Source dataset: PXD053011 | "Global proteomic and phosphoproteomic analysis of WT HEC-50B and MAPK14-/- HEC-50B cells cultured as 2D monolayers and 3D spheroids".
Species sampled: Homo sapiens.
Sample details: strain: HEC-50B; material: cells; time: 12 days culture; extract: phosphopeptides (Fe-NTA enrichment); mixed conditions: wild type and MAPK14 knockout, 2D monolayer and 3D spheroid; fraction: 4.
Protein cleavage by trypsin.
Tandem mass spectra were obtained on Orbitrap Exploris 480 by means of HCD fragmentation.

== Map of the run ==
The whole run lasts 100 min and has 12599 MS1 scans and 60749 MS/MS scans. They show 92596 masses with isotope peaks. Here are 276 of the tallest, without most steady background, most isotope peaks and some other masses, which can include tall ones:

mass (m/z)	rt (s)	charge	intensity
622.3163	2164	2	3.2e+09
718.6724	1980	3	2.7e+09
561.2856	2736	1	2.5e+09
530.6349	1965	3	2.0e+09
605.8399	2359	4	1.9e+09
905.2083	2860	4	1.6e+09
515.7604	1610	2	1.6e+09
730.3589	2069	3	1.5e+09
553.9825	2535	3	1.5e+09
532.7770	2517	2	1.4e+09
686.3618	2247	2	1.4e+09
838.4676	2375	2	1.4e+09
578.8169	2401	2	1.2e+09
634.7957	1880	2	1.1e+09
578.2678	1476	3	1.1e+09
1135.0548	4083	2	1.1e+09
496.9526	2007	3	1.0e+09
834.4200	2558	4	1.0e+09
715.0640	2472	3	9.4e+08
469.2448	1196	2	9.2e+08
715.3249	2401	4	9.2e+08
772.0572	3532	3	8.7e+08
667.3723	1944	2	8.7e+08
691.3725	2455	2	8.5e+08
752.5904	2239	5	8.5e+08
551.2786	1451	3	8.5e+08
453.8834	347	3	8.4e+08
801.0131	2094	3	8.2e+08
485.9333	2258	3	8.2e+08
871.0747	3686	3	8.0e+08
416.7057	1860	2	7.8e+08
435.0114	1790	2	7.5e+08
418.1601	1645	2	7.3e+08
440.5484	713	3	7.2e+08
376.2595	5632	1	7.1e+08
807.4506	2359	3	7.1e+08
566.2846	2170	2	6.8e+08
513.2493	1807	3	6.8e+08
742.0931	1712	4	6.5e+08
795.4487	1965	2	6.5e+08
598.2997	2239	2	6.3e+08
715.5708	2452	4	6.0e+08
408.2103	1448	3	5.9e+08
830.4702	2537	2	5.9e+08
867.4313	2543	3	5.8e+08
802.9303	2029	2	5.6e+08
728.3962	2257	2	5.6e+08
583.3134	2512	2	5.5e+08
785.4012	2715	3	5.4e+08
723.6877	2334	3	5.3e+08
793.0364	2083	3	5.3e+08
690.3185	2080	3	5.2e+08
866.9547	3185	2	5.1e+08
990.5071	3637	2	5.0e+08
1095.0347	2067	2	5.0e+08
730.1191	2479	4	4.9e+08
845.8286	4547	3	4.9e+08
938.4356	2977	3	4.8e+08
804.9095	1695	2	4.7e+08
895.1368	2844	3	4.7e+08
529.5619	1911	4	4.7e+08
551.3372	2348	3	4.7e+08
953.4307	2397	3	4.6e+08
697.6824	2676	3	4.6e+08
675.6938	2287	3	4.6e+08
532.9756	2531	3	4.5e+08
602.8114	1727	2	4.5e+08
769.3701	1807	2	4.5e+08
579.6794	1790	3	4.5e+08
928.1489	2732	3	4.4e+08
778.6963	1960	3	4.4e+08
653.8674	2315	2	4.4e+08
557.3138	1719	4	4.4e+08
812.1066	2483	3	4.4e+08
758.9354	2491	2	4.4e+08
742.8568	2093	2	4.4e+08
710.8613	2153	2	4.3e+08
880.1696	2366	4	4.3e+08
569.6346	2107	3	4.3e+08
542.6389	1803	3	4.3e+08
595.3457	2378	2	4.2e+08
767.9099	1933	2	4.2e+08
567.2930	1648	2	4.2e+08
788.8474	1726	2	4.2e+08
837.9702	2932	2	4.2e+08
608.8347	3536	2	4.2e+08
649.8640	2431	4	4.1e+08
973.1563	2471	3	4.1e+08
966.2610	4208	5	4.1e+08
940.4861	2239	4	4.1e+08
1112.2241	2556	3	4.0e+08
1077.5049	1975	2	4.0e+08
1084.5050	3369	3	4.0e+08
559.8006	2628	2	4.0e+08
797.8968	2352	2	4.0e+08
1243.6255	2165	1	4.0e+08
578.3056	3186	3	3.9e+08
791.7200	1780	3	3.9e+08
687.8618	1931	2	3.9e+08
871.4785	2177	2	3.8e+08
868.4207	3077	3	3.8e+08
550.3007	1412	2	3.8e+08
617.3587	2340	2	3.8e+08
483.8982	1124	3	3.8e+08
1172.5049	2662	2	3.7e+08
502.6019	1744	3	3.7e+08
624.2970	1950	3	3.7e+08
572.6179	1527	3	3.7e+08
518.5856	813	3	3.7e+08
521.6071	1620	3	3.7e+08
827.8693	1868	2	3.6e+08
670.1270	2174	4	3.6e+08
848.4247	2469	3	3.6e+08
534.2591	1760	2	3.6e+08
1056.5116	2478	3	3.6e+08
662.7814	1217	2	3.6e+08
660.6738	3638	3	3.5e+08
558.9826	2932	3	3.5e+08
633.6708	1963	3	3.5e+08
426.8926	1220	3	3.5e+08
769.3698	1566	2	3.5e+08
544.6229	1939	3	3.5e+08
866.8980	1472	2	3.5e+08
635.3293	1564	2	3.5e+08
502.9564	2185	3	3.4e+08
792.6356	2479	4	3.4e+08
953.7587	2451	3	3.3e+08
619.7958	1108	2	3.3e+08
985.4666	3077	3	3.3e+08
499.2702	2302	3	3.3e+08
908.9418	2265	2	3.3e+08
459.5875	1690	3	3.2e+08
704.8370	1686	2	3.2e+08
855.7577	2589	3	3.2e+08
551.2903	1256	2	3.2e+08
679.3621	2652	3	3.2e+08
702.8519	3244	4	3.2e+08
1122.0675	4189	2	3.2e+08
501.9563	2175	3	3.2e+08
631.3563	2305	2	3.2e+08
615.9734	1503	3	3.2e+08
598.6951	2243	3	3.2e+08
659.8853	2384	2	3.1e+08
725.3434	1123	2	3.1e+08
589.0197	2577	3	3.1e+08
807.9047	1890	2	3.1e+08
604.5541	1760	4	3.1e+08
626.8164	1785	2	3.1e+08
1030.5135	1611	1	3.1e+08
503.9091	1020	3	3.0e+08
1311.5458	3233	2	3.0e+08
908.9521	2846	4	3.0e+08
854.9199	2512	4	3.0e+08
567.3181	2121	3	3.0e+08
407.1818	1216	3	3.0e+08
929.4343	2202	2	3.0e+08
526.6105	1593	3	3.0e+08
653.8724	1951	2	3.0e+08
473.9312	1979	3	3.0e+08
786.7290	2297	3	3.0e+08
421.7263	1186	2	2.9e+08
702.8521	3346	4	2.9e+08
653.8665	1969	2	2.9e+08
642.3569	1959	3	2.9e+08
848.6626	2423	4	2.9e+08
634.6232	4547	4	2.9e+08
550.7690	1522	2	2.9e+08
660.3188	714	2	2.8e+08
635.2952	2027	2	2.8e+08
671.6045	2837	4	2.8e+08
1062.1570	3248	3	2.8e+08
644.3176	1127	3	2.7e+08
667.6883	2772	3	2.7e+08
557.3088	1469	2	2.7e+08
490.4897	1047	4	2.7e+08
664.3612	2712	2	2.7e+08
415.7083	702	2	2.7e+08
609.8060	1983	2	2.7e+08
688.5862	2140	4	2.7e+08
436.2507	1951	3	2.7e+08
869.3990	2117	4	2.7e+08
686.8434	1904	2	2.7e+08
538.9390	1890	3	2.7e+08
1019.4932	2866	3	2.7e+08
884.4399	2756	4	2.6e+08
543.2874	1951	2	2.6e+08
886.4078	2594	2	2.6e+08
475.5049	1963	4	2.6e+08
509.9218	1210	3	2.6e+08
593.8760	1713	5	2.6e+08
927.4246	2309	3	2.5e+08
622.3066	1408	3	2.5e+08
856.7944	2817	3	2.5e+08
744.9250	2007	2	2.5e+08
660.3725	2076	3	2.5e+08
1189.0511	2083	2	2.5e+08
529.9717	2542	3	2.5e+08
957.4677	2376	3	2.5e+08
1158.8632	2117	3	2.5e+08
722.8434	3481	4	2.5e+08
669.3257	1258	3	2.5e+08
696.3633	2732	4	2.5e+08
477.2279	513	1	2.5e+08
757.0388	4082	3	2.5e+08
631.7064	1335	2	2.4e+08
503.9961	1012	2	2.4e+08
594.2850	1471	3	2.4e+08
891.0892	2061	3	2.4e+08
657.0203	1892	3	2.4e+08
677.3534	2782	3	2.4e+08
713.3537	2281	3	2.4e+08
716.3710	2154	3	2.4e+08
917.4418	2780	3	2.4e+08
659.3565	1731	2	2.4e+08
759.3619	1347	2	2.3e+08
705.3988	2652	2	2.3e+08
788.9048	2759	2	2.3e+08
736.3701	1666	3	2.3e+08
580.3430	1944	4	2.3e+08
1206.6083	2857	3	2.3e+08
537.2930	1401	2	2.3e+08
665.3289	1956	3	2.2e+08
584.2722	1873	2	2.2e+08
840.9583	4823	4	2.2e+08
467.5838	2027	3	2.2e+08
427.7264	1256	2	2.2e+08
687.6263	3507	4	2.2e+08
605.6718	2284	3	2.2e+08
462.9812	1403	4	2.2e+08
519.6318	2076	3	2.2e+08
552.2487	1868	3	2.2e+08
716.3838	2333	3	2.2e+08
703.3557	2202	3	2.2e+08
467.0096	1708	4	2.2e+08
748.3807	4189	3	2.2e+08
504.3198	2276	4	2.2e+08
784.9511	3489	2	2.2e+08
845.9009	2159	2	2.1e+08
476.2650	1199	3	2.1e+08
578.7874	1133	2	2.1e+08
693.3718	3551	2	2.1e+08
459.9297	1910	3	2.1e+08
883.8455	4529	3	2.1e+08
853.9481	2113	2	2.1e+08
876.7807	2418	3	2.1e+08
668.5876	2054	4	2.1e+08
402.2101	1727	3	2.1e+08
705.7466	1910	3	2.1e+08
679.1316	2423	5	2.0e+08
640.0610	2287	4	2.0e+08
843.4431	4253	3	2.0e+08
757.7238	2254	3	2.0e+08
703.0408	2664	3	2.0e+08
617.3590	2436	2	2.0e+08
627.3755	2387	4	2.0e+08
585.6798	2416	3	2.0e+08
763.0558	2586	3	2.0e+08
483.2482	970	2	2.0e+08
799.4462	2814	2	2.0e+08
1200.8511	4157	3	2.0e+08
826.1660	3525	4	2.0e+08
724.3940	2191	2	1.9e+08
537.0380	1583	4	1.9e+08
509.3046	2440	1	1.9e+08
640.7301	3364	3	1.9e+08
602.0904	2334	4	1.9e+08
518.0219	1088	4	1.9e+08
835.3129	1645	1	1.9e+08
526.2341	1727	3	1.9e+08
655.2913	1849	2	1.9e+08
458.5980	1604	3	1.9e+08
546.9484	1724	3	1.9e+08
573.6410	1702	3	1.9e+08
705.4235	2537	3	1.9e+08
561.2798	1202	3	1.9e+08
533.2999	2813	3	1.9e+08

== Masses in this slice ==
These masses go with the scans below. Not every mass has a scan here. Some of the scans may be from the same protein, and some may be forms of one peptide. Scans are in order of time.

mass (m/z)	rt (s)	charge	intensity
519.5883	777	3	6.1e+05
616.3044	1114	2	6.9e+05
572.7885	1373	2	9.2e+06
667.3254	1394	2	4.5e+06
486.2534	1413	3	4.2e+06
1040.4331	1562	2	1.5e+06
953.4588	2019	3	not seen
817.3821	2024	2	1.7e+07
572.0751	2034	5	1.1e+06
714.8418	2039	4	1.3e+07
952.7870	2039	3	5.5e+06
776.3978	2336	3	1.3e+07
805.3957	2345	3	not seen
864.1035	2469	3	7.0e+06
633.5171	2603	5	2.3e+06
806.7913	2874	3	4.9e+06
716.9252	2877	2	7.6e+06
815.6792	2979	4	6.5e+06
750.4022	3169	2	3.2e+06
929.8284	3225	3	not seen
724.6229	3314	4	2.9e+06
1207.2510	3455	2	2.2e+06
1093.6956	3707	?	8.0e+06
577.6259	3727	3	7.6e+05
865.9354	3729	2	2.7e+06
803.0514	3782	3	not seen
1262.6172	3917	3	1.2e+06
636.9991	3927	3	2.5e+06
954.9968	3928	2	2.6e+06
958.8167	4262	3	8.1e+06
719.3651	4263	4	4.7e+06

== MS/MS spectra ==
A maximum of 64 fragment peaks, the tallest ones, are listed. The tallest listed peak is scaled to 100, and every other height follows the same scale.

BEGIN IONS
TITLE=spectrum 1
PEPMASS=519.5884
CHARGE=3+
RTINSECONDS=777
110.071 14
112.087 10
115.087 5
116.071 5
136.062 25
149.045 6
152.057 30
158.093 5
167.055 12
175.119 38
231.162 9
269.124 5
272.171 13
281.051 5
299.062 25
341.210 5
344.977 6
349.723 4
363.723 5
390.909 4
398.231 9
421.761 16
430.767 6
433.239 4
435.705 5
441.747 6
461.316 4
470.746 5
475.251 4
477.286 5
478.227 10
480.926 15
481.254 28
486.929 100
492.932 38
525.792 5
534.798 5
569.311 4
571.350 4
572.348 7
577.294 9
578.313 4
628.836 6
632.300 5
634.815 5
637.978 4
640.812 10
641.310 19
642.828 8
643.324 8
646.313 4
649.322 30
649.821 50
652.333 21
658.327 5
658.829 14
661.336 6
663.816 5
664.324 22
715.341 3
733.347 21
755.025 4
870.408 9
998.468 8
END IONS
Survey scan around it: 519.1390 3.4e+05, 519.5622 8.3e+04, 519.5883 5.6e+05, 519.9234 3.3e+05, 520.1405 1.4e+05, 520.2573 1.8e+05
Candidate peptides:
1. [+304.2071]-RQHS[+79.9663]SVSSER - 0.95
From: Interferon regulatory factor 9 (IRF9, Q00978)
Ion assignments: y(1) 175.119, y(4) 478.227, y(5) 577.294, y(6) 664.324, b(1) 461.316, b(1)²⁺ 231.162, b(3)²⁺ 363.723, y(1)-NH3 158.093, y(6)-H2O 646.313, y(7)-H3PO4 733.347, y(8)-H3PO4 870.408, y(8)-H3PO4²⁺ 435.705, y(9)-H3PO4 998.468, b(2)-NH3 572.348, b(4)-H3PO4²⁺ 398.231, b(5)-H3PO4²⁺ 441.747, b(7)-H3PO4²⁺ 534.798, b(8)-H3PO4²⁺ 578.313, b(9)-H3PO4²⁺ 642.828, precursor-H3PO4³⁺ 486.929, immonium H 110.071, immonium R-NH3 112.087, b(9)-H3PO4²⁺ iso1 643.324

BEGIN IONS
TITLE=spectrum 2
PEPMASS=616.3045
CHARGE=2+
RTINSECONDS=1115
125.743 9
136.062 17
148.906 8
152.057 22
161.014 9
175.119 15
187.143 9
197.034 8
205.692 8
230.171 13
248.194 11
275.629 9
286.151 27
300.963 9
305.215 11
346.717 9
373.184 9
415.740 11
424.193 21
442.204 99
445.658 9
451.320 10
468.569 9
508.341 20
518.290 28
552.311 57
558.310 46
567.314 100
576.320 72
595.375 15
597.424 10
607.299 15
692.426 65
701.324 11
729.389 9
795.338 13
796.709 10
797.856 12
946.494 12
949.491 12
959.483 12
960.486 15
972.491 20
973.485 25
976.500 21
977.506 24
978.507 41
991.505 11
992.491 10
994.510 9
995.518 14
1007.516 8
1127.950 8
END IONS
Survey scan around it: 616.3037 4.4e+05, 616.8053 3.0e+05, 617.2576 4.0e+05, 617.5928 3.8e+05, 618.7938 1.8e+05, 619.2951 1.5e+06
Candidate peptides:
1. [+42.0106]-SRSS[+79.9663]PSGK[+304.2071] - 0.98
From: Zinc finger protein 362 (ZNF362, Q5T0B9)
Ion assignments: y(1) 451.320, y(2) 508.341, y(3) 595.375, y(4) 692.426, y(4)²⁺ 346.717, b(2) 286.151, b(3) 373.184, b(4)-H3PO4 442.204, precursor-H3PO4²⁺ 567.314, precursor-H2O²⁺ 607.299, tag ion 305.215

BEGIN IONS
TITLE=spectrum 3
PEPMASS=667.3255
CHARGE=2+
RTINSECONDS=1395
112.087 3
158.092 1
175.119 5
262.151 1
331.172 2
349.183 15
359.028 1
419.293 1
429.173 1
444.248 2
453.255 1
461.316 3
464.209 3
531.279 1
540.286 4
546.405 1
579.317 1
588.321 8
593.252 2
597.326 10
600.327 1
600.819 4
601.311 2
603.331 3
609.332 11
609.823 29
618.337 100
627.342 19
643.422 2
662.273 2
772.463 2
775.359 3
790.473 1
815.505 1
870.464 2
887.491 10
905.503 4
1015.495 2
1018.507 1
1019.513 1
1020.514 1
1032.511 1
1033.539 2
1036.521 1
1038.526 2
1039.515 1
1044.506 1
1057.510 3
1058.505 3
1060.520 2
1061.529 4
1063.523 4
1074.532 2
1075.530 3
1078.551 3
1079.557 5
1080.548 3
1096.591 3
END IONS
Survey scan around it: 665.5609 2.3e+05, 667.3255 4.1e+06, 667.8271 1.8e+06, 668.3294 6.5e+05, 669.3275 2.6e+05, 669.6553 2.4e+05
Candidate peptides:
1. [+304.2071]-RLS[+79.9663]EDSSR - 0.99
From: Protein Mis18-alpha (MIS18A, Q9NYP9)
Ion assignments: y(1) 175.119, y(2) 262.151, y(3) 349.183, y(4) 464.209, y(5) 593.252, b(1) 461.316, y(1)-NH3 158.092, y(3)-H2O 331.172, y(6)-H3PO4 662.273, y(7)-H3PO4 775.359, b(3)-H3PO4 643.422, b(4)-H3PO4 772.463, b(5)-H3PO4 887.491, b(5)-H3PO4²⁺ 444.248, b(7)-H3PO4²⁺ 531.279, a(2) 546.405, precursor-H3PO4²⁺ 618.337, immonium R-NH3 112.087

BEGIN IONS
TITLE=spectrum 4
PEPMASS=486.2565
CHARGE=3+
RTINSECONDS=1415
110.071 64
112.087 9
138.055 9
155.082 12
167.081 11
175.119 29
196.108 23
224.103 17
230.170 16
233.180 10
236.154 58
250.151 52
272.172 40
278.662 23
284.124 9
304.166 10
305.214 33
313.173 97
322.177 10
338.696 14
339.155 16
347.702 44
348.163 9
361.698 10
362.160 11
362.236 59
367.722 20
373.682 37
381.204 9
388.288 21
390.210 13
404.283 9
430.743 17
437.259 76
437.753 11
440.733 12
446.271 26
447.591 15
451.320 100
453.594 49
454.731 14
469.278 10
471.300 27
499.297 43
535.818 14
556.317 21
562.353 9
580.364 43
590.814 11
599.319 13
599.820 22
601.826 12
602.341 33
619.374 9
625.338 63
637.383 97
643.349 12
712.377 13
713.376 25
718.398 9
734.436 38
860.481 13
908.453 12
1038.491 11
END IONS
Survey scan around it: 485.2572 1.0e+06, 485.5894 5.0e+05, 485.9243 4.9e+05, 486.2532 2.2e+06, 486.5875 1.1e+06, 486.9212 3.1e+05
Candidate peptides:
1. [+304.2071]-GHGS[+79.9663]PGEK[+304.2071] - 0.90
From: NGFI-A-binding protein 2 (NAB2, Q15742)
Ion assignments: y(1) 451.320, y(2) 580.364, y(3) 637.383, y(4) 734.436, y(4)²⁺ 367.722, b(1) 362.236, b(2) 499.297, b(2)²⁺ 250.151, b(3) 556.317, b(3)²⁺ 278.662, b(4)²⁺ 362.160, y(2)-H2O 562.353, y(3)-H2O 619.374, y(6)-H3PO4 860.481, y(6)-H3PO4²⁺ 430.743, b(4)-H3PO4 625.338, b(4)-H3PO4²⁺ 313.173, b(5)-H3PO4²⁺ 361.698, b(6)-H3PO4²⁺ 390.210, b(7)-H3PO4 908.453, b(7)-H3PO4²⁺ 454.731, a(2) 471.300, precursor-H3PO4³⁺ 453.594, internal-PG 155.082, internal-PGE 284.124, immonium H 110.071, tag ion 305.214

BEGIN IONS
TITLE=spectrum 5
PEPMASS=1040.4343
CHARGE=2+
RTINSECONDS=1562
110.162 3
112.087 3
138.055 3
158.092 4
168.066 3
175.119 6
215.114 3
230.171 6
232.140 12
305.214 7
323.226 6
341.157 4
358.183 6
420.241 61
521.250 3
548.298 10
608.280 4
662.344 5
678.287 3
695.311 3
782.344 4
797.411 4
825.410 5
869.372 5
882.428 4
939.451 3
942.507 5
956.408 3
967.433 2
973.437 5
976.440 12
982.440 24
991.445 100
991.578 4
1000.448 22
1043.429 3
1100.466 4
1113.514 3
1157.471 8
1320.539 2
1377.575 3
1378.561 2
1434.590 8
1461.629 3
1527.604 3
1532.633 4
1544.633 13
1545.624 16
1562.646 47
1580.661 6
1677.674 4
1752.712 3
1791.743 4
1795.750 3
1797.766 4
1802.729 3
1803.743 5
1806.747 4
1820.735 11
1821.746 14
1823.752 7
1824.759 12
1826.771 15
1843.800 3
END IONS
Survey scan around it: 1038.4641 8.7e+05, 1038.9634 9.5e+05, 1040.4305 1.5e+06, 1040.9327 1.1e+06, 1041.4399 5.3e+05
Candidate peptides: unknown

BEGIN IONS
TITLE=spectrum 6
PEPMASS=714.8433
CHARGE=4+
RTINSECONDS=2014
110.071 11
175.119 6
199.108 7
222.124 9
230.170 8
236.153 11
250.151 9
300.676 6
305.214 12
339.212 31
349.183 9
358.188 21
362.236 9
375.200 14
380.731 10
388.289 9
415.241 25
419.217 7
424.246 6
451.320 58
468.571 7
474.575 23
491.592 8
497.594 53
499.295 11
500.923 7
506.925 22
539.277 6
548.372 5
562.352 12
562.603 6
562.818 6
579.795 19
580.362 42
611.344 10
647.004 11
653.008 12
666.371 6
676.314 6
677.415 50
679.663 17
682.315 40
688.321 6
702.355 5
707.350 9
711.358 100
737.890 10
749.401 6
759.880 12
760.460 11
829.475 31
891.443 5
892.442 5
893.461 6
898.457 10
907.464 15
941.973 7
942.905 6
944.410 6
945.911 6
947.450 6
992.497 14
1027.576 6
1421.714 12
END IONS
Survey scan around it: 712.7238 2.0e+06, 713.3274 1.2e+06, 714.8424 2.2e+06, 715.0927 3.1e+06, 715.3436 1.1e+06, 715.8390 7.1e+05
Candidate peptides:
1. [+304.2071]-GHTDTEGRPPS[+79.9663]PPPTST[+79.9663]PEK[+304.2071] - 0.95
From: Heat shock factor protein 1 (HSF1, Q00613)
Ion assignments: y(1) 451.320, y(2) 580.362, y(3) 677.415, y(3)²⁺ 339.212, b(1) 362.236, b(2) 499.295, b(2)²⁺ 250.151, b(3)²⁺ 300.676, b(4)²⁺ 358.188, b(8)²⁺ 579.795, b(9)³⁺ 419.217, y(2)-H2O 562.352, y(4)-H3PO4 760.460, y(4)-H3PO4²⁺ 380.731, y(5)-H3PO4²⁺ 424.246, b(4)-H2O²⁺ 349.183, b(11)-H3PO4 1421.714, b(11)-H3PO4²⁺ 711.358, b(12)-H3PO4²⁺ 759.880, b(15)-H3PO4²⁺ 907.464, b(15)-H2O²⁺ 947.450, internal-PT 199.108, immonium H 110.071, tag ion 305.214

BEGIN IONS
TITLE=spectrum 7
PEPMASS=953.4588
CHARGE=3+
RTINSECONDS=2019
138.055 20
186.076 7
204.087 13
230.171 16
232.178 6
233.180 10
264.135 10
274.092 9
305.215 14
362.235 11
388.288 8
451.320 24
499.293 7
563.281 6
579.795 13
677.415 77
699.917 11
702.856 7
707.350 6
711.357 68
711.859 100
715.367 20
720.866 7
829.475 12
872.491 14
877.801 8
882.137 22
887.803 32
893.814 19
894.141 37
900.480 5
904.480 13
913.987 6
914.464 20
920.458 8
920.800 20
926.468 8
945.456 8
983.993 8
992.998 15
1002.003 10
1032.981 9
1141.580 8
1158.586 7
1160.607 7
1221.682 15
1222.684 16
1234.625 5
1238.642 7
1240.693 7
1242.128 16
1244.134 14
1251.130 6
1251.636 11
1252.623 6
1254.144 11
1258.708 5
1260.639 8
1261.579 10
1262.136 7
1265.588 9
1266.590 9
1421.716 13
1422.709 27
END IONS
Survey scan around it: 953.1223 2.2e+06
Candidate peptides:
1. [+304.2071]-GHTDTEGRPPS[+79.9663]PPPTST[+79.9663]PEK[+304.2071] selected as M+2 - 0.35
2. [+304.2071]-GHTDTEGRPPS[+79.9663]PPPT[+79.9663]STPEK[+304.2071] selected as M+2 - 0.25
3. [+304.2071]-GHTDTEGRPPS[+79.9663]PPPTS[+79.9663]TPEK[+304.2071] selected as M+2 - 0.15
4. anything else - 0.25
Too few site-determining ions to place the modification firmly.
From: Heat shock factor protein 1 (HSF1, Q00613), if the peptide is right
Ion assignments for the leading candidate: y(1) 451.320, y(3) 677.415, b(1) 362.235, b(2) 499.293, b(4) 715.367, b(6) 945.456, b(8) 1158.586, b(8)²⁺ 579.795, y(7)-H2O²⁺ 563.281, b(11)-H3PO4 1421.716, b(11)-H3PO4²⁺ 711.357, tag ion 305.215, b(11)-H3PO4²⁺ iso1 711.859, b(11)-H3PO4 iso1 1422.709

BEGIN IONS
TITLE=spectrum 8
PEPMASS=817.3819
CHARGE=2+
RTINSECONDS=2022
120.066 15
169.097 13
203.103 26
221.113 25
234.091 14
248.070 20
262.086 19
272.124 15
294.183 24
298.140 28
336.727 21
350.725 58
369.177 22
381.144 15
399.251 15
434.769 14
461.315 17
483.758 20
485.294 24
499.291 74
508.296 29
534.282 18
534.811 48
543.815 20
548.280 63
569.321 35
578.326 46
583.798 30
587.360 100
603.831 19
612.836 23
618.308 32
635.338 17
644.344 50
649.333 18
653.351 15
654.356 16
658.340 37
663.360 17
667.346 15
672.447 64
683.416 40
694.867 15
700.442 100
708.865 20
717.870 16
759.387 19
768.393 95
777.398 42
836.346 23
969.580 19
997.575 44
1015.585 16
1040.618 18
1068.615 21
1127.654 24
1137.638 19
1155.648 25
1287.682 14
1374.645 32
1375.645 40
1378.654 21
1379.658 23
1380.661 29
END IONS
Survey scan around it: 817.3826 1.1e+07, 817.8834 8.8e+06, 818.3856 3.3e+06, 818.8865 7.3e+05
Candidate peptides:
1. [+304.2071]-RGS[+79.9663]LPAEASC[+57.0215]TT - 0.99
From: Isoform 2 of Synaptopodin (SYNPO, Q8N3V7-2)
Ion assignments: y(1) 120.066, y(2) 221.113, y(3) 381.144, y(8) 836.346, b(1) 461.315, b(6)²⁺ 483.758, b(7)²⁺ 548.280, b(8)²⁺ 583.798, y(2)-H2O 203.103, b(3)-H3PO4 587.360, b(4)-H3PO4 700.442, b(6)-H3PO4²⁺ 434.769, b(7)-H3PO4 997.575, b(7)-H3PO4²⁺ 499.291, b(8)-H3PO4 1068.615, b(8)-H3PO4²⁺ 534.811, b(9)-H3PO4 1155.648, b(9)-H3PO4²⁺ 578.326, b(9)-H2O²⁺ 618.308, b(10)-H3PO4²⁺ 658.340, b(11)-H3PO4²⁺ 708.865, precursor-H3PO4²⁺ 768.393, internal-PA 169.097, internal-C[+57.0215]T-CO 234.091, internal-SC[+57.0215] 248.070, internal-C[+57.0215]T 262.086, internal-AEA 272.124, internal-PAE 298.140, internal-PAEA 369.177

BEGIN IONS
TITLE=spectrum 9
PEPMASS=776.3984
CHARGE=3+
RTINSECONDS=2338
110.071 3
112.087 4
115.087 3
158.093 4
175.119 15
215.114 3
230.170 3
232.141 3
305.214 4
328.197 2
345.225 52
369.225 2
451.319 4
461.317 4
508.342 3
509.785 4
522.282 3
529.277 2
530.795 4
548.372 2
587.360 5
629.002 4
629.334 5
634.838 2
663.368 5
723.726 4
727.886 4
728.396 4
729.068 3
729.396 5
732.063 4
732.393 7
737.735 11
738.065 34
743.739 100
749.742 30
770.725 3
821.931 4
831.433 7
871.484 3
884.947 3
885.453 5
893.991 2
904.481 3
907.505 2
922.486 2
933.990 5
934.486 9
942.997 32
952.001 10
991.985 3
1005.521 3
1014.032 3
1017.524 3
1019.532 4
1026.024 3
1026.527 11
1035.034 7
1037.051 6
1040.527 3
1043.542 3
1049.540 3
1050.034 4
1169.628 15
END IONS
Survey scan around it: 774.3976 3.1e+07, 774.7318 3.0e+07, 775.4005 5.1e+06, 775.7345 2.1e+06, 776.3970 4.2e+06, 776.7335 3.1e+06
Candidate peptides:
1. [+304.2071]-RGS[+79.9663]STERPQLGSQVDLGR - 0.90
2. [+304.2071]-RGSS[+79.9663]TERPQLGSQVDLGR - 0.05
Too few site-determining ions to place the modification firmly.
From: BCL-6 corepressor-like protein 1 (BCORL1, Q5H9F3)
Ion assignments for the leading candidate: y(1) 175.119, y(2) 232.141, y(3) 345.225, y(8) 831.433, y(11) 1169.628, y(12)²⁺ 663.368, y(13)²⁺ 727.886, y(15)²⁺ 821.931, b(1) 461.317, b(15)²⁺ 991.985, y(1)-NH3 158.093, y(2)-NH3 215.114, y(3)-NH3 328.197, b(3)-H3PO4 587.360, b(6)-H3PO4 904.481, b(7)-H3PO4²⁺ 530.795, b(15)-H3PO4²⁺ 942.997, precursor-H3PO4³⁺ 743.739, precursor-NH3³⁺ 770.725, immonium R-NH3 112.087, tag ion 305.214

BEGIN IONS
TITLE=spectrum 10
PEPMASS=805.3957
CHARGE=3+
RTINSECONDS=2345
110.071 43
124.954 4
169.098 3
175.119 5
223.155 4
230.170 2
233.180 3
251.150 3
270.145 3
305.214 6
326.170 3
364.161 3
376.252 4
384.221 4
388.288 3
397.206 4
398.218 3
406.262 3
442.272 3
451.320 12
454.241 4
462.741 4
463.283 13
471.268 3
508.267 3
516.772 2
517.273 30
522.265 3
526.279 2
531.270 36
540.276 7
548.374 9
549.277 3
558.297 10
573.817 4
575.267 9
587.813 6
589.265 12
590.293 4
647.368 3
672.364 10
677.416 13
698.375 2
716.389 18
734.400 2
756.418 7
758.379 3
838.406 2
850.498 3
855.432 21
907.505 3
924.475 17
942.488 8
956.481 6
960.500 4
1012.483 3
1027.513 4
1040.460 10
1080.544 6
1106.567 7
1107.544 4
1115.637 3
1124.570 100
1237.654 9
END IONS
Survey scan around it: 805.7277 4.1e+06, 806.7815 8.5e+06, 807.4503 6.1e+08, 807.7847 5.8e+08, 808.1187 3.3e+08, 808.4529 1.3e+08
Candidate peptides:
1. [+304.2071]-ASPSS[+79.9663]PEHLPATPAESPAQR - 0.98
From: Sin3 histone deacetylase corepressor complex component SDS3 (SUDS3, Q9H7L9)
Ion assignments: y(1) 175.119, y(4) 471.268, y(5) 558.297, y(7) 758.379, y(8) 855.432, y(9) 956.481, y(10) 1027.513, y(11) 1124.570, y(12) 1237.654, b(1) 376.252, b(2) 463.283, b(4) 647.368, b(7) 1040.460, b(8)²⁺ 589.265, y(4)-NH3 454.241, y(8)-NH3 838.406, y(11)-H2O 1106.567, y(11)-NH3 1107.544, b(5)-H3PO4 716.389, b(7)-H3PO4 942.488, b(8)-H3PO4²⁺ 540.276, internal-PA 169.098, internal-HL-CO 223.155, internal-HL 251.150, internal-PAT 270.145, internal-PEH 364.161, immonium H 110.071, tag ion 305.214

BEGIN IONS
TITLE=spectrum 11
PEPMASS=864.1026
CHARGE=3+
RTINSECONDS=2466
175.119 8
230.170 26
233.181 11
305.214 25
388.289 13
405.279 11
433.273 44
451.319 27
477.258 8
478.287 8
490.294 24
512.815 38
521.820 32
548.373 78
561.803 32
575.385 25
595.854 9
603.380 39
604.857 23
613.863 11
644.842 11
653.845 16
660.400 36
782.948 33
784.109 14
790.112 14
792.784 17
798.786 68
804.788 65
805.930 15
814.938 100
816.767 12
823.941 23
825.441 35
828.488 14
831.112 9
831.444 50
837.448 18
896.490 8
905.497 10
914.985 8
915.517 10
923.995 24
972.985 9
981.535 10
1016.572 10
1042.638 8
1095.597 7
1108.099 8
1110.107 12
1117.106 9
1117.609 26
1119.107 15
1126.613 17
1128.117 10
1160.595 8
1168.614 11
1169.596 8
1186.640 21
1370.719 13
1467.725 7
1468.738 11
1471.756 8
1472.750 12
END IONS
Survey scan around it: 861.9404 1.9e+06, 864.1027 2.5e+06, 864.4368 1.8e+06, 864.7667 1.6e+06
Candidate peptides:
1. [+304.2071]-QGLGPASTTS[+79.9663]PSPGPRS[+79.9663]PK[+304.2071] - 0.70
2. [+304.2071]-QGLGPASTTS[+79.9663]PS[+79.9663]PGPRSPK[+304.2071] - 0.20
Too few site-determining ions to place the modification firmly.
From: Rho GTPase-activating protein 4 (ARHGAP4, P98171)
Ion assignments for the leading candidate: y(1) 451.319, y(2) 548.373, y(7)²⁺ 561.803, y(9)²⁺ 653.845, b(1) 433.273, b(2) 490.294, b(3) 603.380, b(4) 660.400, b(6) 828.488, b(7) 915.517, b(8) 1016.572, b(9) 1117.609, y(7)-H3PO4²⁺ 512.815, y(9)-H3PO4²⁺ 604.857, y(9)-H2O²⁺ 644.842, b(10)-H3PO4 1186.640, b(12)-H3PO4 1370.719, b(17)-H3PO4²⁺ 972.985, a(1) 405.279, a(3) 575.385, precursor-H3PO4³⁺ 831.444, tag ion 305.214

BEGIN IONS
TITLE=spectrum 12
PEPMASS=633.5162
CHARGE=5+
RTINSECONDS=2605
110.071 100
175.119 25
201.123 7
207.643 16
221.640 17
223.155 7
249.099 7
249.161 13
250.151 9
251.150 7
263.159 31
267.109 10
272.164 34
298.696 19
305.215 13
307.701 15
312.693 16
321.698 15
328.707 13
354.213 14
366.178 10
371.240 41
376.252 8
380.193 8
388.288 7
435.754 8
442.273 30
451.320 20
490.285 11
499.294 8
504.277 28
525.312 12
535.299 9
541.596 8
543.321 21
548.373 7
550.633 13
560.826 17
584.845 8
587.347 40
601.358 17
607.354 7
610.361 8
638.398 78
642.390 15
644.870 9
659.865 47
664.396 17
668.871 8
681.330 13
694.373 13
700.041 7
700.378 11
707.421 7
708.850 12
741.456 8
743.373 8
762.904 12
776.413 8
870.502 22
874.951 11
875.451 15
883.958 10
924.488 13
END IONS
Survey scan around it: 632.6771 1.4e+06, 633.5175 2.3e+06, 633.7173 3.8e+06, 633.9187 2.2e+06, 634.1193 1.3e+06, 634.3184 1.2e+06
Candidate peptides:
1. [+304.2071]-HTVVEHLVSHHS[+79.9663]PQRTES[+79.9663]PGIPVR - 0.80
2. [+304.2071]-HTVVEHLVS[+79.9663]HHSPQRTES[+79.9663]PGIPVR - 0.10
Too few site-determining ions to place the modification firmly.
From: Zinc finger protein 362 (ZNF362, Q5T0B9)
Ion assignments for the leading candidate: y(1) 175.119, y(3) 371.240, y(6) 638.398, y(12)²⁺ 708.850, b(1) 442.273, b(1)²⁺ 221.640, b(2) 543.321, b(2)²⁺ 272.164, b(3) 642.390, b(3)²⁺ 321.698, b(4) 741.456, b(5) 870.502, b(5)²⁺ 435.754, b(7)²⁺ 560.826, b(8)²⁺ 610.361, y(3)-NH3 354.213, y(7)-H3PO4 707.421, y(12)-H3PO4²⁺ 659.865, b(2)-H2O 525.312, b(2)-H2O²⁺ 263.159, b(3)-H2O²⁺ 312.693, b(8)-H2O²⁺ 601.358, b(9)-H2O²⁺ 644.870, internal-TV 201.123, internal-HL-CO 223.155, internal-EH-H2O 249.099, internal-HL 251.150, internal-EH 267.109, internal-VEH 366.178, internal-EHL 380.193, immonium H 110.071, tag ion 305.215

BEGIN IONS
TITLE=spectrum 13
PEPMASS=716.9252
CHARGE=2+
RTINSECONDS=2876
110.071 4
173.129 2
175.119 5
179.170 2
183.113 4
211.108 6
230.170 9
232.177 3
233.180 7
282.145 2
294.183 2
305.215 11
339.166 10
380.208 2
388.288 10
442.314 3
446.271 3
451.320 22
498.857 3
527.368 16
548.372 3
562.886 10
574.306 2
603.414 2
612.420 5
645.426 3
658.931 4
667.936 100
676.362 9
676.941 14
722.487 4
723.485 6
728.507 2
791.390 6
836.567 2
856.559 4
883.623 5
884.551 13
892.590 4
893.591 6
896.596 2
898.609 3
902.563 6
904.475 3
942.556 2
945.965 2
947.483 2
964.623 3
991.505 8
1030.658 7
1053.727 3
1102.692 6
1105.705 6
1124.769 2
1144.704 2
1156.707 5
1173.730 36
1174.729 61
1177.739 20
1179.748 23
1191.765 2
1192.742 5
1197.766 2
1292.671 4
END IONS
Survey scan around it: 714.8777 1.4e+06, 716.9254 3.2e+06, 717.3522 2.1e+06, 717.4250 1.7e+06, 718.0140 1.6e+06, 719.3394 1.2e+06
Candidate peptides:
1. [+42.0106]-S[+79.9663]VAGLK[+304.2071]K[+304.2071] - 0.99
From: Endophilin-A2 (SH3GL1, Q99961) (or a close relative)
Ion assignments: y(1) 451.320, y(2) 883.623, y(4) 1053.727, y(4)²⁺ 527.368, y(5) 1124.769, y(5)²⁺ 562.886, y(6)²⁺ 612.420, b(2)-H3PO4 211.108, b(3)-H3PO4 282.145, b(4)-H3PO4 339.166, b(6)-H3PO4 884.551, precursor-H3PO4²⁺ 667.936, internal-GLK[+304.2071] 603.414, tag ion 305.215

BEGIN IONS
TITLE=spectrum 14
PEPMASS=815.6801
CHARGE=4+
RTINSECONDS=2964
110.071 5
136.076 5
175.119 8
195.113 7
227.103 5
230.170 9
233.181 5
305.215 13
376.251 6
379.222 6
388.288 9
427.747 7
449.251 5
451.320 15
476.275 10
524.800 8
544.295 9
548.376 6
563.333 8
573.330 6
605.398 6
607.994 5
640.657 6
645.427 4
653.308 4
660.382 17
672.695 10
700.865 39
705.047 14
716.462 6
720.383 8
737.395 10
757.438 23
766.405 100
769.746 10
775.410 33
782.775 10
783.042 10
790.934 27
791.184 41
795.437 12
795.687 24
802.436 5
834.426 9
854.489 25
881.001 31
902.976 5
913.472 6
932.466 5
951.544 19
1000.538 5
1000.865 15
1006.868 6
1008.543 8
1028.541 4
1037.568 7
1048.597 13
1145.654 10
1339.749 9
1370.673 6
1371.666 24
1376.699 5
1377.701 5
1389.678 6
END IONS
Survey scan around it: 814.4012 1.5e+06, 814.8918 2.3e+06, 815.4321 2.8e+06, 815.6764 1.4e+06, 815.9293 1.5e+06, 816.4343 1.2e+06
Candidate peptides:
1. [+304.2071]-SAGAENPRPFS[+79.9663]PPRAPPPPPPPPPPPPR selected as M+1 - 0.90
From: Isoform 2 of Synaptopodin (SYNPO, Q8N3V7-2)
Ion assignments: y(1) 175.119, y(5) 563.333, y(6) 660.382, y(7) 757.438, y(7)²⁺ 379.222, y(8) 854.489, y(8)²⁺ 427.747, y(9) 951.544, y(9)²⁺ 476.275, y(10) 1048.597, y(10)²⁺ 524.800, y(11) 1145.654, y(11)²⁺ 573.330, y(13) 1339.749, y(17)²⁺ 881.001, b(5) 720.383, b(6) 834.426, b(8)²⁺ 544.295, b(15)³⁺ 640.657, y(4)-NH3 449.251, y(20)-H3PO4²⁺ 1037.568, b(7)-H2O 913.472, b(11)-H3PO4²⁺ 700.865, b(17)-H3PO4²⁺ 1008.543, precursor-H3PO4⁴⁺ 790.934, internal-PP 195.113, tag ion 305.215, precursor-H3PO4⁴⁺ iso1 791.184

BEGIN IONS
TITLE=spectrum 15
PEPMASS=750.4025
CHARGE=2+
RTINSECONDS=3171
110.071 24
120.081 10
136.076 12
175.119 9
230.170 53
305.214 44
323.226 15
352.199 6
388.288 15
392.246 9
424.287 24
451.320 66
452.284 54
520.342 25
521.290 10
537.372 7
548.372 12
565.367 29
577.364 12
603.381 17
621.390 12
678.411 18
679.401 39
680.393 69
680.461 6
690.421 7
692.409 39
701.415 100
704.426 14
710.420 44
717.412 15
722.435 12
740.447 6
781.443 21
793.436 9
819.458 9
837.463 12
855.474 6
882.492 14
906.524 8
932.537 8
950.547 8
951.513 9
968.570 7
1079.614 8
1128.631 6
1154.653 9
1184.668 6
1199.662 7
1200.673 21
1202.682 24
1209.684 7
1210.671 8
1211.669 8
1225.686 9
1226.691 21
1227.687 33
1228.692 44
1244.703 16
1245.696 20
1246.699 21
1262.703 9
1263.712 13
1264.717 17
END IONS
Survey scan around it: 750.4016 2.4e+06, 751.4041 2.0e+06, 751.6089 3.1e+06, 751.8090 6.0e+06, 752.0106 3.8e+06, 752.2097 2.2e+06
Candidate peptides:
1. [+304.2071]-FIDTTS[+79.9663]K[+304.2071] - 0.99
From: Large ribosomal subunit protein uL3 (RPL3, P39023) (or a close relative)
Ion assignments: y(1) 451.320, b(1) 452.284, b(2) 565.367, b(3) 680.393, b(4) 781.443, b(5) 882.492, y(2)-H3PO4 520.342, y(3)-H3PO4 621.390, y(4)-H3PO4 722.435, y(5)-H3PO4 837.463, y(6)-H3PO4 950.547, b(6)-H3PO4 951.513, a(1) 424.287, a(2) 537.372, precursor-H3PO4²⁺ 701.415, immonium F 120.081, tag ion 305.214

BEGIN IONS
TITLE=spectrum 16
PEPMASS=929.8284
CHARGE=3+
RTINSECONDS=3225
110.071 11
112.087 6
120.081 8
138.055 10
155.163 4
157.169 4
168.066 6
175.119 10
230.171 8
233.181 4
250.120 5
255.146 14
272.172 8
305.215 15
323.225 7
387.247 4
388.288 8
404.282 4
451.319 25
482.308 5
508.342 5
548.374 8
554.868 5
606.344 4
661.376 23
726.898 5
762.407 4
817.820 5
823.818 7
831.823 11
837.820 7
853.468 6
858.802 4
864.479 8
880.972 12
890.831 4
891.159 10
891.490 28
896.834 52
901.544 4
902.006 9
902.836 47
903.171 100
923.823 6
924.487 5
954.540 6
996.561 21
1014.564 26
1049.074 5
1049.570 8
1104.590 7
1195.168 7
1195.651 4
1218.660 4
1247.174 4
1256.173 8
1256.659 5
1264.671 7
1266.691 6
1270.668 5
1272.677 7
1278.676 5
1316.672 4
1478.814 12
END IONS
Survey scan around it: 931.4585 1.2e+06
Candidate peptides:
1. [+304.2071]-MRS[+79.9663]PQPARPGSAAVPGAAFAPIPR selected as M+1 - 0.55
2. [+304.2071]-MRS[+79.9663]PQ[+0.9840]PARPGSAAVPGAAFAPIPR - 0.35
The 1 Da shift has two readings: isotope or deamidation.
From: Isoform 2 of Synaptopodin (SYNPO, Q8N3V7-2)
Ion assignments for the leading candidate: y(1) 175.119, y(2) 272.172, y(4) 482.308, y(10) 996.561, y(16) 1478.814, y(19)²⁺ 902.006, y(21)²⁺ 1014.564, y(2)-NH3 255.146, y(22)-H3PO4²⁺ 1049.074, b(3)-H3PO4 661.376, precursor-H3PO4³⁺ 896.834, precursor-NH3³⁺ 923.823, immonium R-NH3 112.087, immonium F 120.081, tag ion 305.215, y(22)-H3PO4²⁺ iso1 1049.570

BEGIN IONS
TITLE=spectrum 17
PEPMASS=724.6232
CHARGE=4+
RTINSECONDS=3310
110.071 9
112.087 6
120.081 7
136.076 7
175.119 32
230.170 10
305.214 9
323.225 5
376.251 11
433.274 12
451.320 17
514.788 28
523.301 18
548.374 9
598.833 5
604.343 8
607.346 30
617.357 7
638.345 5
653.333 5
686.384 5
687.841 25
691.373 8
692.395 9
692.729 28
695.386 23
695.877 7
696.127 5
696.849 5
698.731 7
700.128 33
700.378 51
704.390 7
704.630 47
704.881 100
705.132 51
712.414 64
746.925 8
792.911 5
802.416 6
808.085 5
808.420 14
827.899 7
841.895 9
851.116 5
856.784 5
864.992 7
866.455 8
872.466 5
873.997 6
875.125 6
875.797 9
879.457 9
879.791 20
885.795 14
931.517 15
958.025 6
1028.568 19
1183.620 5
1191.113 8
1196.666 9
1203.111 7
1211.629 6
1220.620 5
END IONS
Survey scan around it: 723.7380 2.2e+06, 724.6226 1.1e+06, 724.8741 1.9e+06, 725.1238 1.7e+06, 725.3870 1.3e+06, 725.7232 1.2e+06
Candidate peptides:
1. [+304.2071]-AGPSSC[+57.0215]TSPRS[+79.9663]PLPAPPRPFLYR - 0.90
From: Isoform 2 of Synaptopodin (SYNPO, Q8N3V7-2)
Ion assignments: y(1) 175.119, y(5) 695.386, y(8)²⁺ 523.301, y(10)²⁺ 607.346, y(12)²⁺ 712.414, b(1) 376.251, b(2) 433.274, b(4) 617.357, b(5) 704.390, b(10)²⁺ 653.333, b(13)²⁺ 841.895, y(7)-NH3 931.517, y(8)-NH3 1028.568, y(8)-NH3²⁺ 514.788, y(10)-NH3 1196.666, y(10)-NH3²⁺ 598.833, y(13)-H3PO4²⁺ 746.925, y(22)-H3PO4²⁺ 1211.629, b(5)-H2O 686.384, b(11)-H3PO4²⁺ 687.841, b(13)-H3PO4²⁺ 792.911, precursor-H3PO4⁴⁺ 700.128, immonium R-NH3 112.087, immonium F 120.081, immonium Y 136.076, tag ion 305.214, precursor-H3PO4⁴⁺ iso1 700.378

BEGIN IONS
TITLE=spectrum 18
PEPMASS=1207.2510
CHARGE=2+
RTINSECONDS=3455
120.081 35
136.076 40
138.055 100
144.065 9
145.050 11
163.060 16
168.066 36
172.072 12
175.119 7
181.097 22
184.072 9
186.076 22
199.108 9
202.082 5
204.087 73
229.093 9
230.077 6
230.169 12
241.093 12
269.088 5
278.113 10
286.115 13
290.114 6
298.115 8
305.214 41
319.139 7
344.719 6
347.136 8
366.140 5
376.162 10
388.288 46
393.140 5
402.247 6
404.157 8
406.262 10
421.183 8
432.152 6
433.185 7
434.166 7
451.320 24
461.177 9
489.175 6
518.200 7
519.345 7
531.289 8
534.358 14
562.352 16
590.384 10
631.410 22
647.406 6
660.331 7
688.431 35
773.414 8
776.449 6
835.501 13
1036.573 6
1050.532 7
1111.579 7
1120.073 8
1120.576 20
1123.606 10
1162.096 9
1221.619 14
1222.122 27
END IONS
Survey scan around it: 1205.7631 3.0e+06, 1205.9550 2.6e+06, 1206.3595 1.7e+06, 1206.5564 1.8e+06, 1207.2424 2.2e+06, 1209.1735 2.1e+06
Candidate peptides: no peptide assigned

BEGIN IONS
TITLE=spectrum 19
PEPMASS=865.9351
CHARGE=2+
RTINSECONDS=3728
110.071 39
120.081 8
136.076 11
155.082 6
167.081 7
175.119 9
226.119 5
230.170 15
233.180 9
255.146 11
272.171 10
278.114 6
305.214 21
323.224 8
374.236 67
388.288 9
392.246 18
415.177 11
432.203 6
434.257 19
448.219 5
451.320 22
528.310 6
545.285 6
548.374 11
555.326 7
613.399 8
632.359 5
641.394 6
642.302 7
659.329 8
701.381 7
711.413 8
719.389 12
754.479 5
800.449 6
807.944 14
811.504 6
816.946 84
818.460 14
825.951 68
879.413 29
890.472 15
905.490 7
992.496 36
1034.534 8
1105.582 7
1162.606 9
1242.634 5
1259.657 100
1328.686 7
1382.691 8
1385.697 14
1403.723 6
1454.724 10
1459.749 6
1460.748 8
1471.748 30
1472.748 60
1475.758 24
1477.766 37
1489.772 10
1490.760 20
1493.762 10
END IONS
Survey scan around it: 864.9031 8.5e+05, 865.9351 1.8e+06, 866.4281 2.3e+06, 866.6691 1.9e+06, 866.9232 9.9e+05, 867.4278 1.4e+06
Candidate peptides:
1. [+304.2071]-S[+79.9663]PGILGYNIC[+57.0215]PR - 0.99
From: Isoform 2 of Synaptopodin (SYNPO, Q8N3V7-2)
Ion assignments: y(1) 175.119, y(2) 272.171, y(3) 432.203, y(4) 545.285, y(5) 659.329, y(7) 879.413, y(8) 992.496, y(9) 1105.582, y(10) 1162.606, y(11) 1259.657, y(2)-NH3 255.146, y(3)-NH3 415.177, y(5)-NH3 642.302, y(11)-NH3 1242.634, b(3)-H3PO4 528.310, b(4)-H3PO4 641.394, b(5)-H3PO4 754.479, b(6)-H3PO4 811.504, precursor-H3PO4²⁺ 816.946, internal-LGYN 448.219, immonium Y 136.076, tag ion 305.214

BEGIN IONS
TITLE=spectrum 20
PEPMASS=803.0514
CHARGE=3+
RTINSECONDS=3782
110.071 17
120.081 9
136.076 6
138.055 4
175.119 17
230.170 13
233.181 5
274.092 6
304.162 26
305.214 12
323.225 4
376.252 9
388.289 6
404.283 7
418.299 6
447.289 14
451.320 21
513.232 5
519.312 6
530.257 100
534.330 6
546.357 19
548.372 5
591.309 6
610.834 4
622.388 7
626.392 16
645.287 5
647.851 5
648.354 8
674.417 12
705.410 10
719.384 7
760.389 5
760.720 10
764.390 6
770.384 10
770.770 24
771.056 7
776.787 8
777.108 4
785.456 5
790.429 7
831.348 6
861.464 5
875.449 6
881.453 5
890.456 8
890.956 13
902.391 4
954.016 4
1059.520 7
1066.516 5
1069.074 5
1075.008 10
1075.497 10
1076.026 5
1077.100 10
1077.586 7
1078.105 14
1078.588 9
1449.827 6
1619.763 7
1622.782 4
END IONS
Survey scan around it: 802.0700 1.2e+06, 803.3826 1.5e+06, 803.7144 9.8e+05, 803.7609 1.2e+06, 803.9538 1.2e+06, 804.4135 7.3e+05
Candidate peptides:
1. [+304.2071]-AAVQC[+57.0215]SFC[+57.0215]K[+304.2071]S[+79.9663]Q[+0.9840]FER - 0.35
2. [+304.2071]-AAVQC[+57.0215]SFC[+57.0215]K[+304.2071]S[+79.9663]QFER selected as M+1 - 0.05
3. [+304.2071]-AAVQC[+57.0215]S[+79.9663]FC[+57.0215]K[+304.2071]SQFER selected as M+1 - 0.05
4. anything else - 0.55
From: Zinc finger protein 516 (ZNF516, Q92618), if the peptide is right
Ion assignments for the leading candidate: y(1) 175.119, y(2) 304.162, b(1) 376.252, b(2) 447.289, b(3) 546.357, b(4) 674.417, immonium F 120.081, tag ion 305.214

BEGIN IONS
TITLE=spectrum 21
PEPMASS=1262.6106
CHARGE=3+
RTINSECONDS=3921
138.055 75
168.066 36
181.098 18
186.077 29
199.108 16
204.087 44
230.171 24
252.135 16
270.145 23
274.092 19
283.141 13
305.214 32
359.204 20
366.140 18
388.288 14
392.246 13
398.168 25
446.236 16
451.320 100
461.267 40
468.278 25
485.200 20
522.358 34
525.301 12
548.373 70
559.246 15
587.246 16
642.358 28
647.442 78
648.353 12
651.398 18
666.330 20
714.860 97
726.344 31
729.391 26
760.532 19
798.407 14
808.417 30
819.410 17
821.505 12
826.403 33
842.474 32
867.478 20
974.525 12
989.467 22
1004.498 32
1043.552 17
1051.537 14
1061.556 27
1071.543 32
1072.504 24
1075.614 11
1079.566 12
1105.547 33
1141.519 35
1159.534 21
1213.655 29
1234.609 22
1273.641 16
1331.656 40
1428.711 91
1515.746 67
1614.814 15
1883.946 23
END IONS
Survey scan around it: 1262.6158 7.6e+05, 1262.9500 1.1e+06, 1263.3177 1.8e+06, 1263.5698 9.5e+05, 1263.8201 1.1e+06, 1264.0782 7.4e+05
Candidate peptides:
1. [+304.2071]-SS[+79.9663]PGLYTSPGQDSLQPTAVSPPYGGDISPVSPSR - 0.98
From: Isoform 2 of Synaptopodin (SYNPO, Q8N3V7-2) (or a close relative)
Ion assignments: y(3) 359.204, y(4) 446.236, y(6) 642.358, y(7) 729.391, y(8) 842.474, y(11) 1071.543, y(12) 1234.609, y(13) 1331.656, y(13)²⁺ 666.330, y(14) 1428.711, y(14)²⁺ 714.860, y(15) 1515.746, y(16) 1614.814, y(19) 1883.946, b(1) 392.246, b(2) 559.246, b(5) 826.403, b(6) 989.467, b(2)-H3PO4 461.267, b(7)-H2O 1072.504, b(8)-H3PO4 1079.566, b(8)-H2O 1159.534, a(5) 798.407, internal-PTA-H2O 252.135, internal-PTA 270.145, internal-PGQ 283.141, internal-PGQD 398.168, internal-PGQDS 485.200, internal-PPYGGD 587.246, tag ion 305.214

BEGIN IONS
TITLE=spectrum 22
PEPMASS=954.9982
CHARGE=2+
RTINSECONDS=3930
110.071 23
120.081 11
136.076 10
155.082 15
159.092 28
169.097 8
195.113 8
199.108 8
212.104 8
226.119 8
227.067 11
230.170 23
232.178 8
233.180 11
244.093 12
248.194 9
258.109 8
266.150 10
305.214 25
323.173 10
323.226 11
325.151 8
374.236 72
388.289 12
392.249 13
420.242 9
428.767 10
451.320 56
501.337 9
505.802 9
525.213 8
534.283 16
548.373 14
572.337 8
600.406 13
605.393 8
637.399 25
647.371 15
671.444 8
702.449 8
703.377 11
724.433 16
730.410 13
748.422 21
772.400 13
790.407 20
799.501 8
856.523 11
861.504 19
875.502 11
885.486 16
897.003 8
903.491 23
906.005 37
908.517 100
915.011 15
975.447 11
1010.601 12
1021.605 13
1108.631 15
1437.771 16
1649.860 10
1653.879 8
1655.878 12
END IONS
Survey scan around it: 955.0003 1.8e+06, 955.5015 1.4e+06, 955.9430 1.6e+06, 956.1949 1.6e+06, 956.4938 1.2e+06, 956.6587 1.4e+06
Candidate peptides:
1. [+304.2071]-S[+79.9663]PTMSLPSSWK[+304.2071] - 0.95
From: Isoform 2 of Synaptopodin (SYNPO, Q8N3V7-2) (or a close relative)
Ion assignments: y(1) 451.320, y(2) 637.399, y(3) 724.433, y(5) 908.517, y(6) 1021.605, y(7) 1108.631, y(10) 1437.771, b(3)-H3PO4 572.337, b(4)-H3PO4 703.377, b(5)-H3PO4 790.407, b(6)-H3PO4 903.491, precursor-H3PO4²⁺ 906.005, immonium W 159.092, tag ion 305.214

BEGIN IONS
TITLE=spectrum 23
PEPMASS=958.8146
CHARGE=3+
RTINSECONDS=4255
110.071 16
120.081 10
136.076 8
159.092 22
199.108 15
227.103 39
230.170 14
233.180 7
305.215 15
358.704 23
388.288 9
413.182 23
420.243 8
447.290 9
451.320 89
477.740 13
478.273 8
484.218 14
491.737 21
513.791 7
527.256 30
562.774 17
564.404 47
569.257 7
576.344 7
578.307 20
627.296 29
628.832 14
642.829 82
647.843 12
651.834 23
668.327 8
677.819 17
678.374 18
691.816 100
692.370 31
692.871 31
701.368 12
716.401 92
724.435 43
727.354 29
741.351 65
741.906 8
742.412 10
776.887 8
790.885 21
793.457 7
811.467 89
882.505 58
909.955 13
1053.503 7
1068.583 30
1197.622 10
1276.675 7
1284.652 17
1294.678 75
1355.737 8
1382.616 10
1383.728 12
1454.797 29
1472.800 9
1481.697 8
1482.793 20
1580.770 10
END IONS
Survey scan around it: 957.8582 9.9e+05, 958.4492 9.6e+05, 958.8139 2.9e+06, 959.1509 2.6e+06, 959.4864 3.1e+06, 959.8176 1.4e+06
Candidate peptides:
1. [+304.2071]-DRAS[+79.9663]PAAAEEVVPEWASC[+57.0215]LK[+304.2071] - 0.99
From: Isoform 2 of Synaptopodin (SYNPO, Q8N3V7-2) (or a close relative)
Ion assignments: y(1) 451.320, y(2) 564.404, y(3) 724.435, y(4) 811.467, y(5) 882.505, y(6) 1068.583, y(7) 1197.622, y(8) 1294.678, y(8)²⁺ 647.843, b(1) 420.243, b(2) 576.344, b(6)²⁺ 491.737, b(7) 1053.503, b(7)²⁺ 527.256, b(8)²⁺ 562.774, b(9)²⁺ 627.296, b(10) 1382.616, b(10)²⁺ 691.816, b(11) 1481.697, b(11)²⁺ 741.351, b(12) 1580.770, b(12)²⁺ 790.885, y(4)-H2O 793.457, y(8)-H2O 1276.675, b(4)-H3PO4 716.401, b(4)-H3PO4²⁺ 358.704, b(8)-H3PO4²⁺ 513.791, b(9)-H3PO4²⁺ 578.307, b(10)-H3PO4 1284.652, b(10)-H3PO4²⁺ 642.829, b(11)-H3PO4 1383.728, b(11)-H3PO4²⁺ 692.370, b(12)-H3PO4 1482.793, internal-PE-CO 199.108, internal-PE 227.103, internal-PEW 413.182, internal-PEWA 484.218, internal-PAAAEE 569.257, immonium W 159.092, tag ion 305.215, b(11)-H3PO4²⁺ iso1 692.871

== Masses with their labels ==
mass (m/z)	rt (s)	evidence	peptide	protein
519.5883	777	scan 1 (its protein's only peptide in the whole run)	[+304.2071]-RQHS[+79.9663]SVSSER	IRF9 (rests on one peptide)
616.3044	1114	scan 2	[+42.0106]-SRSS[+79.9663]PSGK[+304.2071]	ZNF362
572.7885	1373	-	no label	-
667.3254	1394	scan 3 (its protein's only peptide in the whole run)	[+304.2071]-RLS[+79.9663]EDSSR	MIS18A (rests on one peptide)
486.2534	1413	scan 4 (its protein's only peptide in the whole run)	[+304.2071]-GHGS[+79.9663]PGEK[+304.2071]	NAB2 (rests on one peptide)
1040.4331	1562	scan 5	no label	-
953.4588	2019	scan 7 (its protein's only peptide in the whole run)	[+304.2071]-GHTDTEGRPPS[+79.9663]PPPTST[+79.9663]PEK[+304.2071] selected as M+2 (only a guess)	HSF1, if the peptide is right (rests on one peptide)
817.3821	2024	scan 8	[+304.2071]-RGS[+79.9663]LPAEASC[+57.0215]TT	SYNPO
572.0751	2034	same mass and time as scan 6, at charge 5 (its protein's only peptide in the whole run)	[+304.2071]-GHTDTEGRPPS[+79.9663]PPPTST[+79.9663]PEK[+304.2071]	HSF1 (rests on one peptide)
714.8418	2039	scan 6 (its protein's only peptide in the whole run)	[+304.2071]-GHTDTEGRPPS[+79.9663]PPPTST[+79.9663]PEK[+304.2071]	HSF1 (rests on one peptide)
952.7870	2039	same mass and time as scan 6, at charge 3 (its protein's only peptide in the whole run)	[+304.2071]-GHTDTEGRPPS[+79.9663]PPPTST[+79.9663]PEK[+304.2071]	HSF1 (rests on one peptide)
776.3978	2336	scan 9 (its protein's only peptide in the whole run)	[+304.2071]-RGS[+79.9663]STERPQLGSQVDLGR (site uncertain)	BCORL1 (rests on one peptide)
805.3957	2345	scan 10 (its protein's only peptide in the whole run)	[+304.2071]-ASPSS[+79.9663]PEHLPATPAESPAQR	SUDS3 (rests on one peptide)
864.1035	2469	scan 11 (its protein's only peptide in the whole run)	[+304.2071]-QGLGPASTTS[+79.9663]PSPGPRS[+79.9663]PK[+304.2071] (site uncertain)	ARHGAP4 (rests on one peptide)
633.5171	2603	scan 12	[+304.2071]-HTVVEHLVSHHS[+79.9663]PQRTES[+79.9663]PGIPVR (site uncertain)	ZNF362
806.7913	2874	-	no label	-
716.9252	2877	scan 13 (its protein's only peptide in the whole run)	[+42.0106]-S[+79.9663]VAGLK[+304.2071]K[+304.2071]	SH3GL1 (or a close relative) (rests on one peptide)
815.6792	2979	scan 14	[+304.2071]-SAGAENPRPFS[+79.9663]PPRAPPPPPPPPPPPPR selected as M+1	SYNPO
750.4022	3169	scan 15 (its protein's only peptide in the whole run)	[+304.2071]-FIDTTS[+79.9663]K[+304.2071]	RPL3 (or a close relative) (rests on one peptide)
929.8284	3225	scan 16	[+304.2071]-MRS[+79.9663]PQPARPGSAAVPGAAFAPIPR selected as M+1 (uncertain)	SYNPO
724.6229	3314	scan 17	[+304.2071]-AGPSSC[+57.0215]TSPRS[+79.9663]PLPAPPRPFLYR	SYNPO
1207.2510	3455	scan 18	no label	-
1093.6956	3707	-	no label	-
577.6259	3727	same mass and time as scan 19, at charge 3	[+304.2071]-S[+79.9663]PGILGYNIC[+57.0215]PR	SYNPO
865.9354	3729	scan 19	[+304.2071]-S[+79.9663]PGILGYNIC[+57.0215]PR	SYNPO
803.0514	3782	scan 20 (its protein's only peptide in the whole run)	[+304.2071]-AAVQC[+57.0215]SFC[+57.0215]K[+304.2071]S[+79.9663]Q[+0.9840]FER (only a guess)	ZNF516, if the peptide is right (rests on one peptide)
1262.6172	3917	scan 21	[+304.2071]-SS[+79.9663]PGLYTSPGQDSLQPTAVSPPYGGDISPVSPSR	SYNPO (or a close relative)
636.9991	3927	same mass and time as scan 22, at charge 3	[+304.2071]-S[+79.9663]PTMSLPSSWK[+304.2071]	SYNPO (or a close relative)
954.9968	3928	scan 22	[+304.2071]-S[+79.9663]PTMSLPSSWK[+304.2071]	SYNPO (or a close relative)
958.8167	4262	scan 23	[+304.2071]-DRAS[+79.9663]PAAAEEVVPEWASC[+57.0215]LK[+304.2071]	SYNPO (or a close relative)
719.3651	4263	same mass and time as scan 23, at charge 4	[+304.2071]-DRAS[+79.9663]PAAAEEVVPEWASC[+57.0215]LK[+304.2071]	SYNPO (or a close relative)

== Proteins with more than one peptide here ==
- Scans 2 and 12: 2 peptides of Zinc finger protein 362 (ZNF362, Q5T0B9). These scans cover residues 2-9 and 393-416 of its 420 residues.
- Scans 8, 14, 16, 17, 19, 21, 22 and 23: 8 peptides of Isoform 2 of Synaptopodin (SYNPO, Q8N3V7-2). These scans cover residues 438-457, 510-520, 619-652, 774-825, 830-852, 871-882 and 892-903 of its 903 residues. 3 of the peptides could also come from a close relative.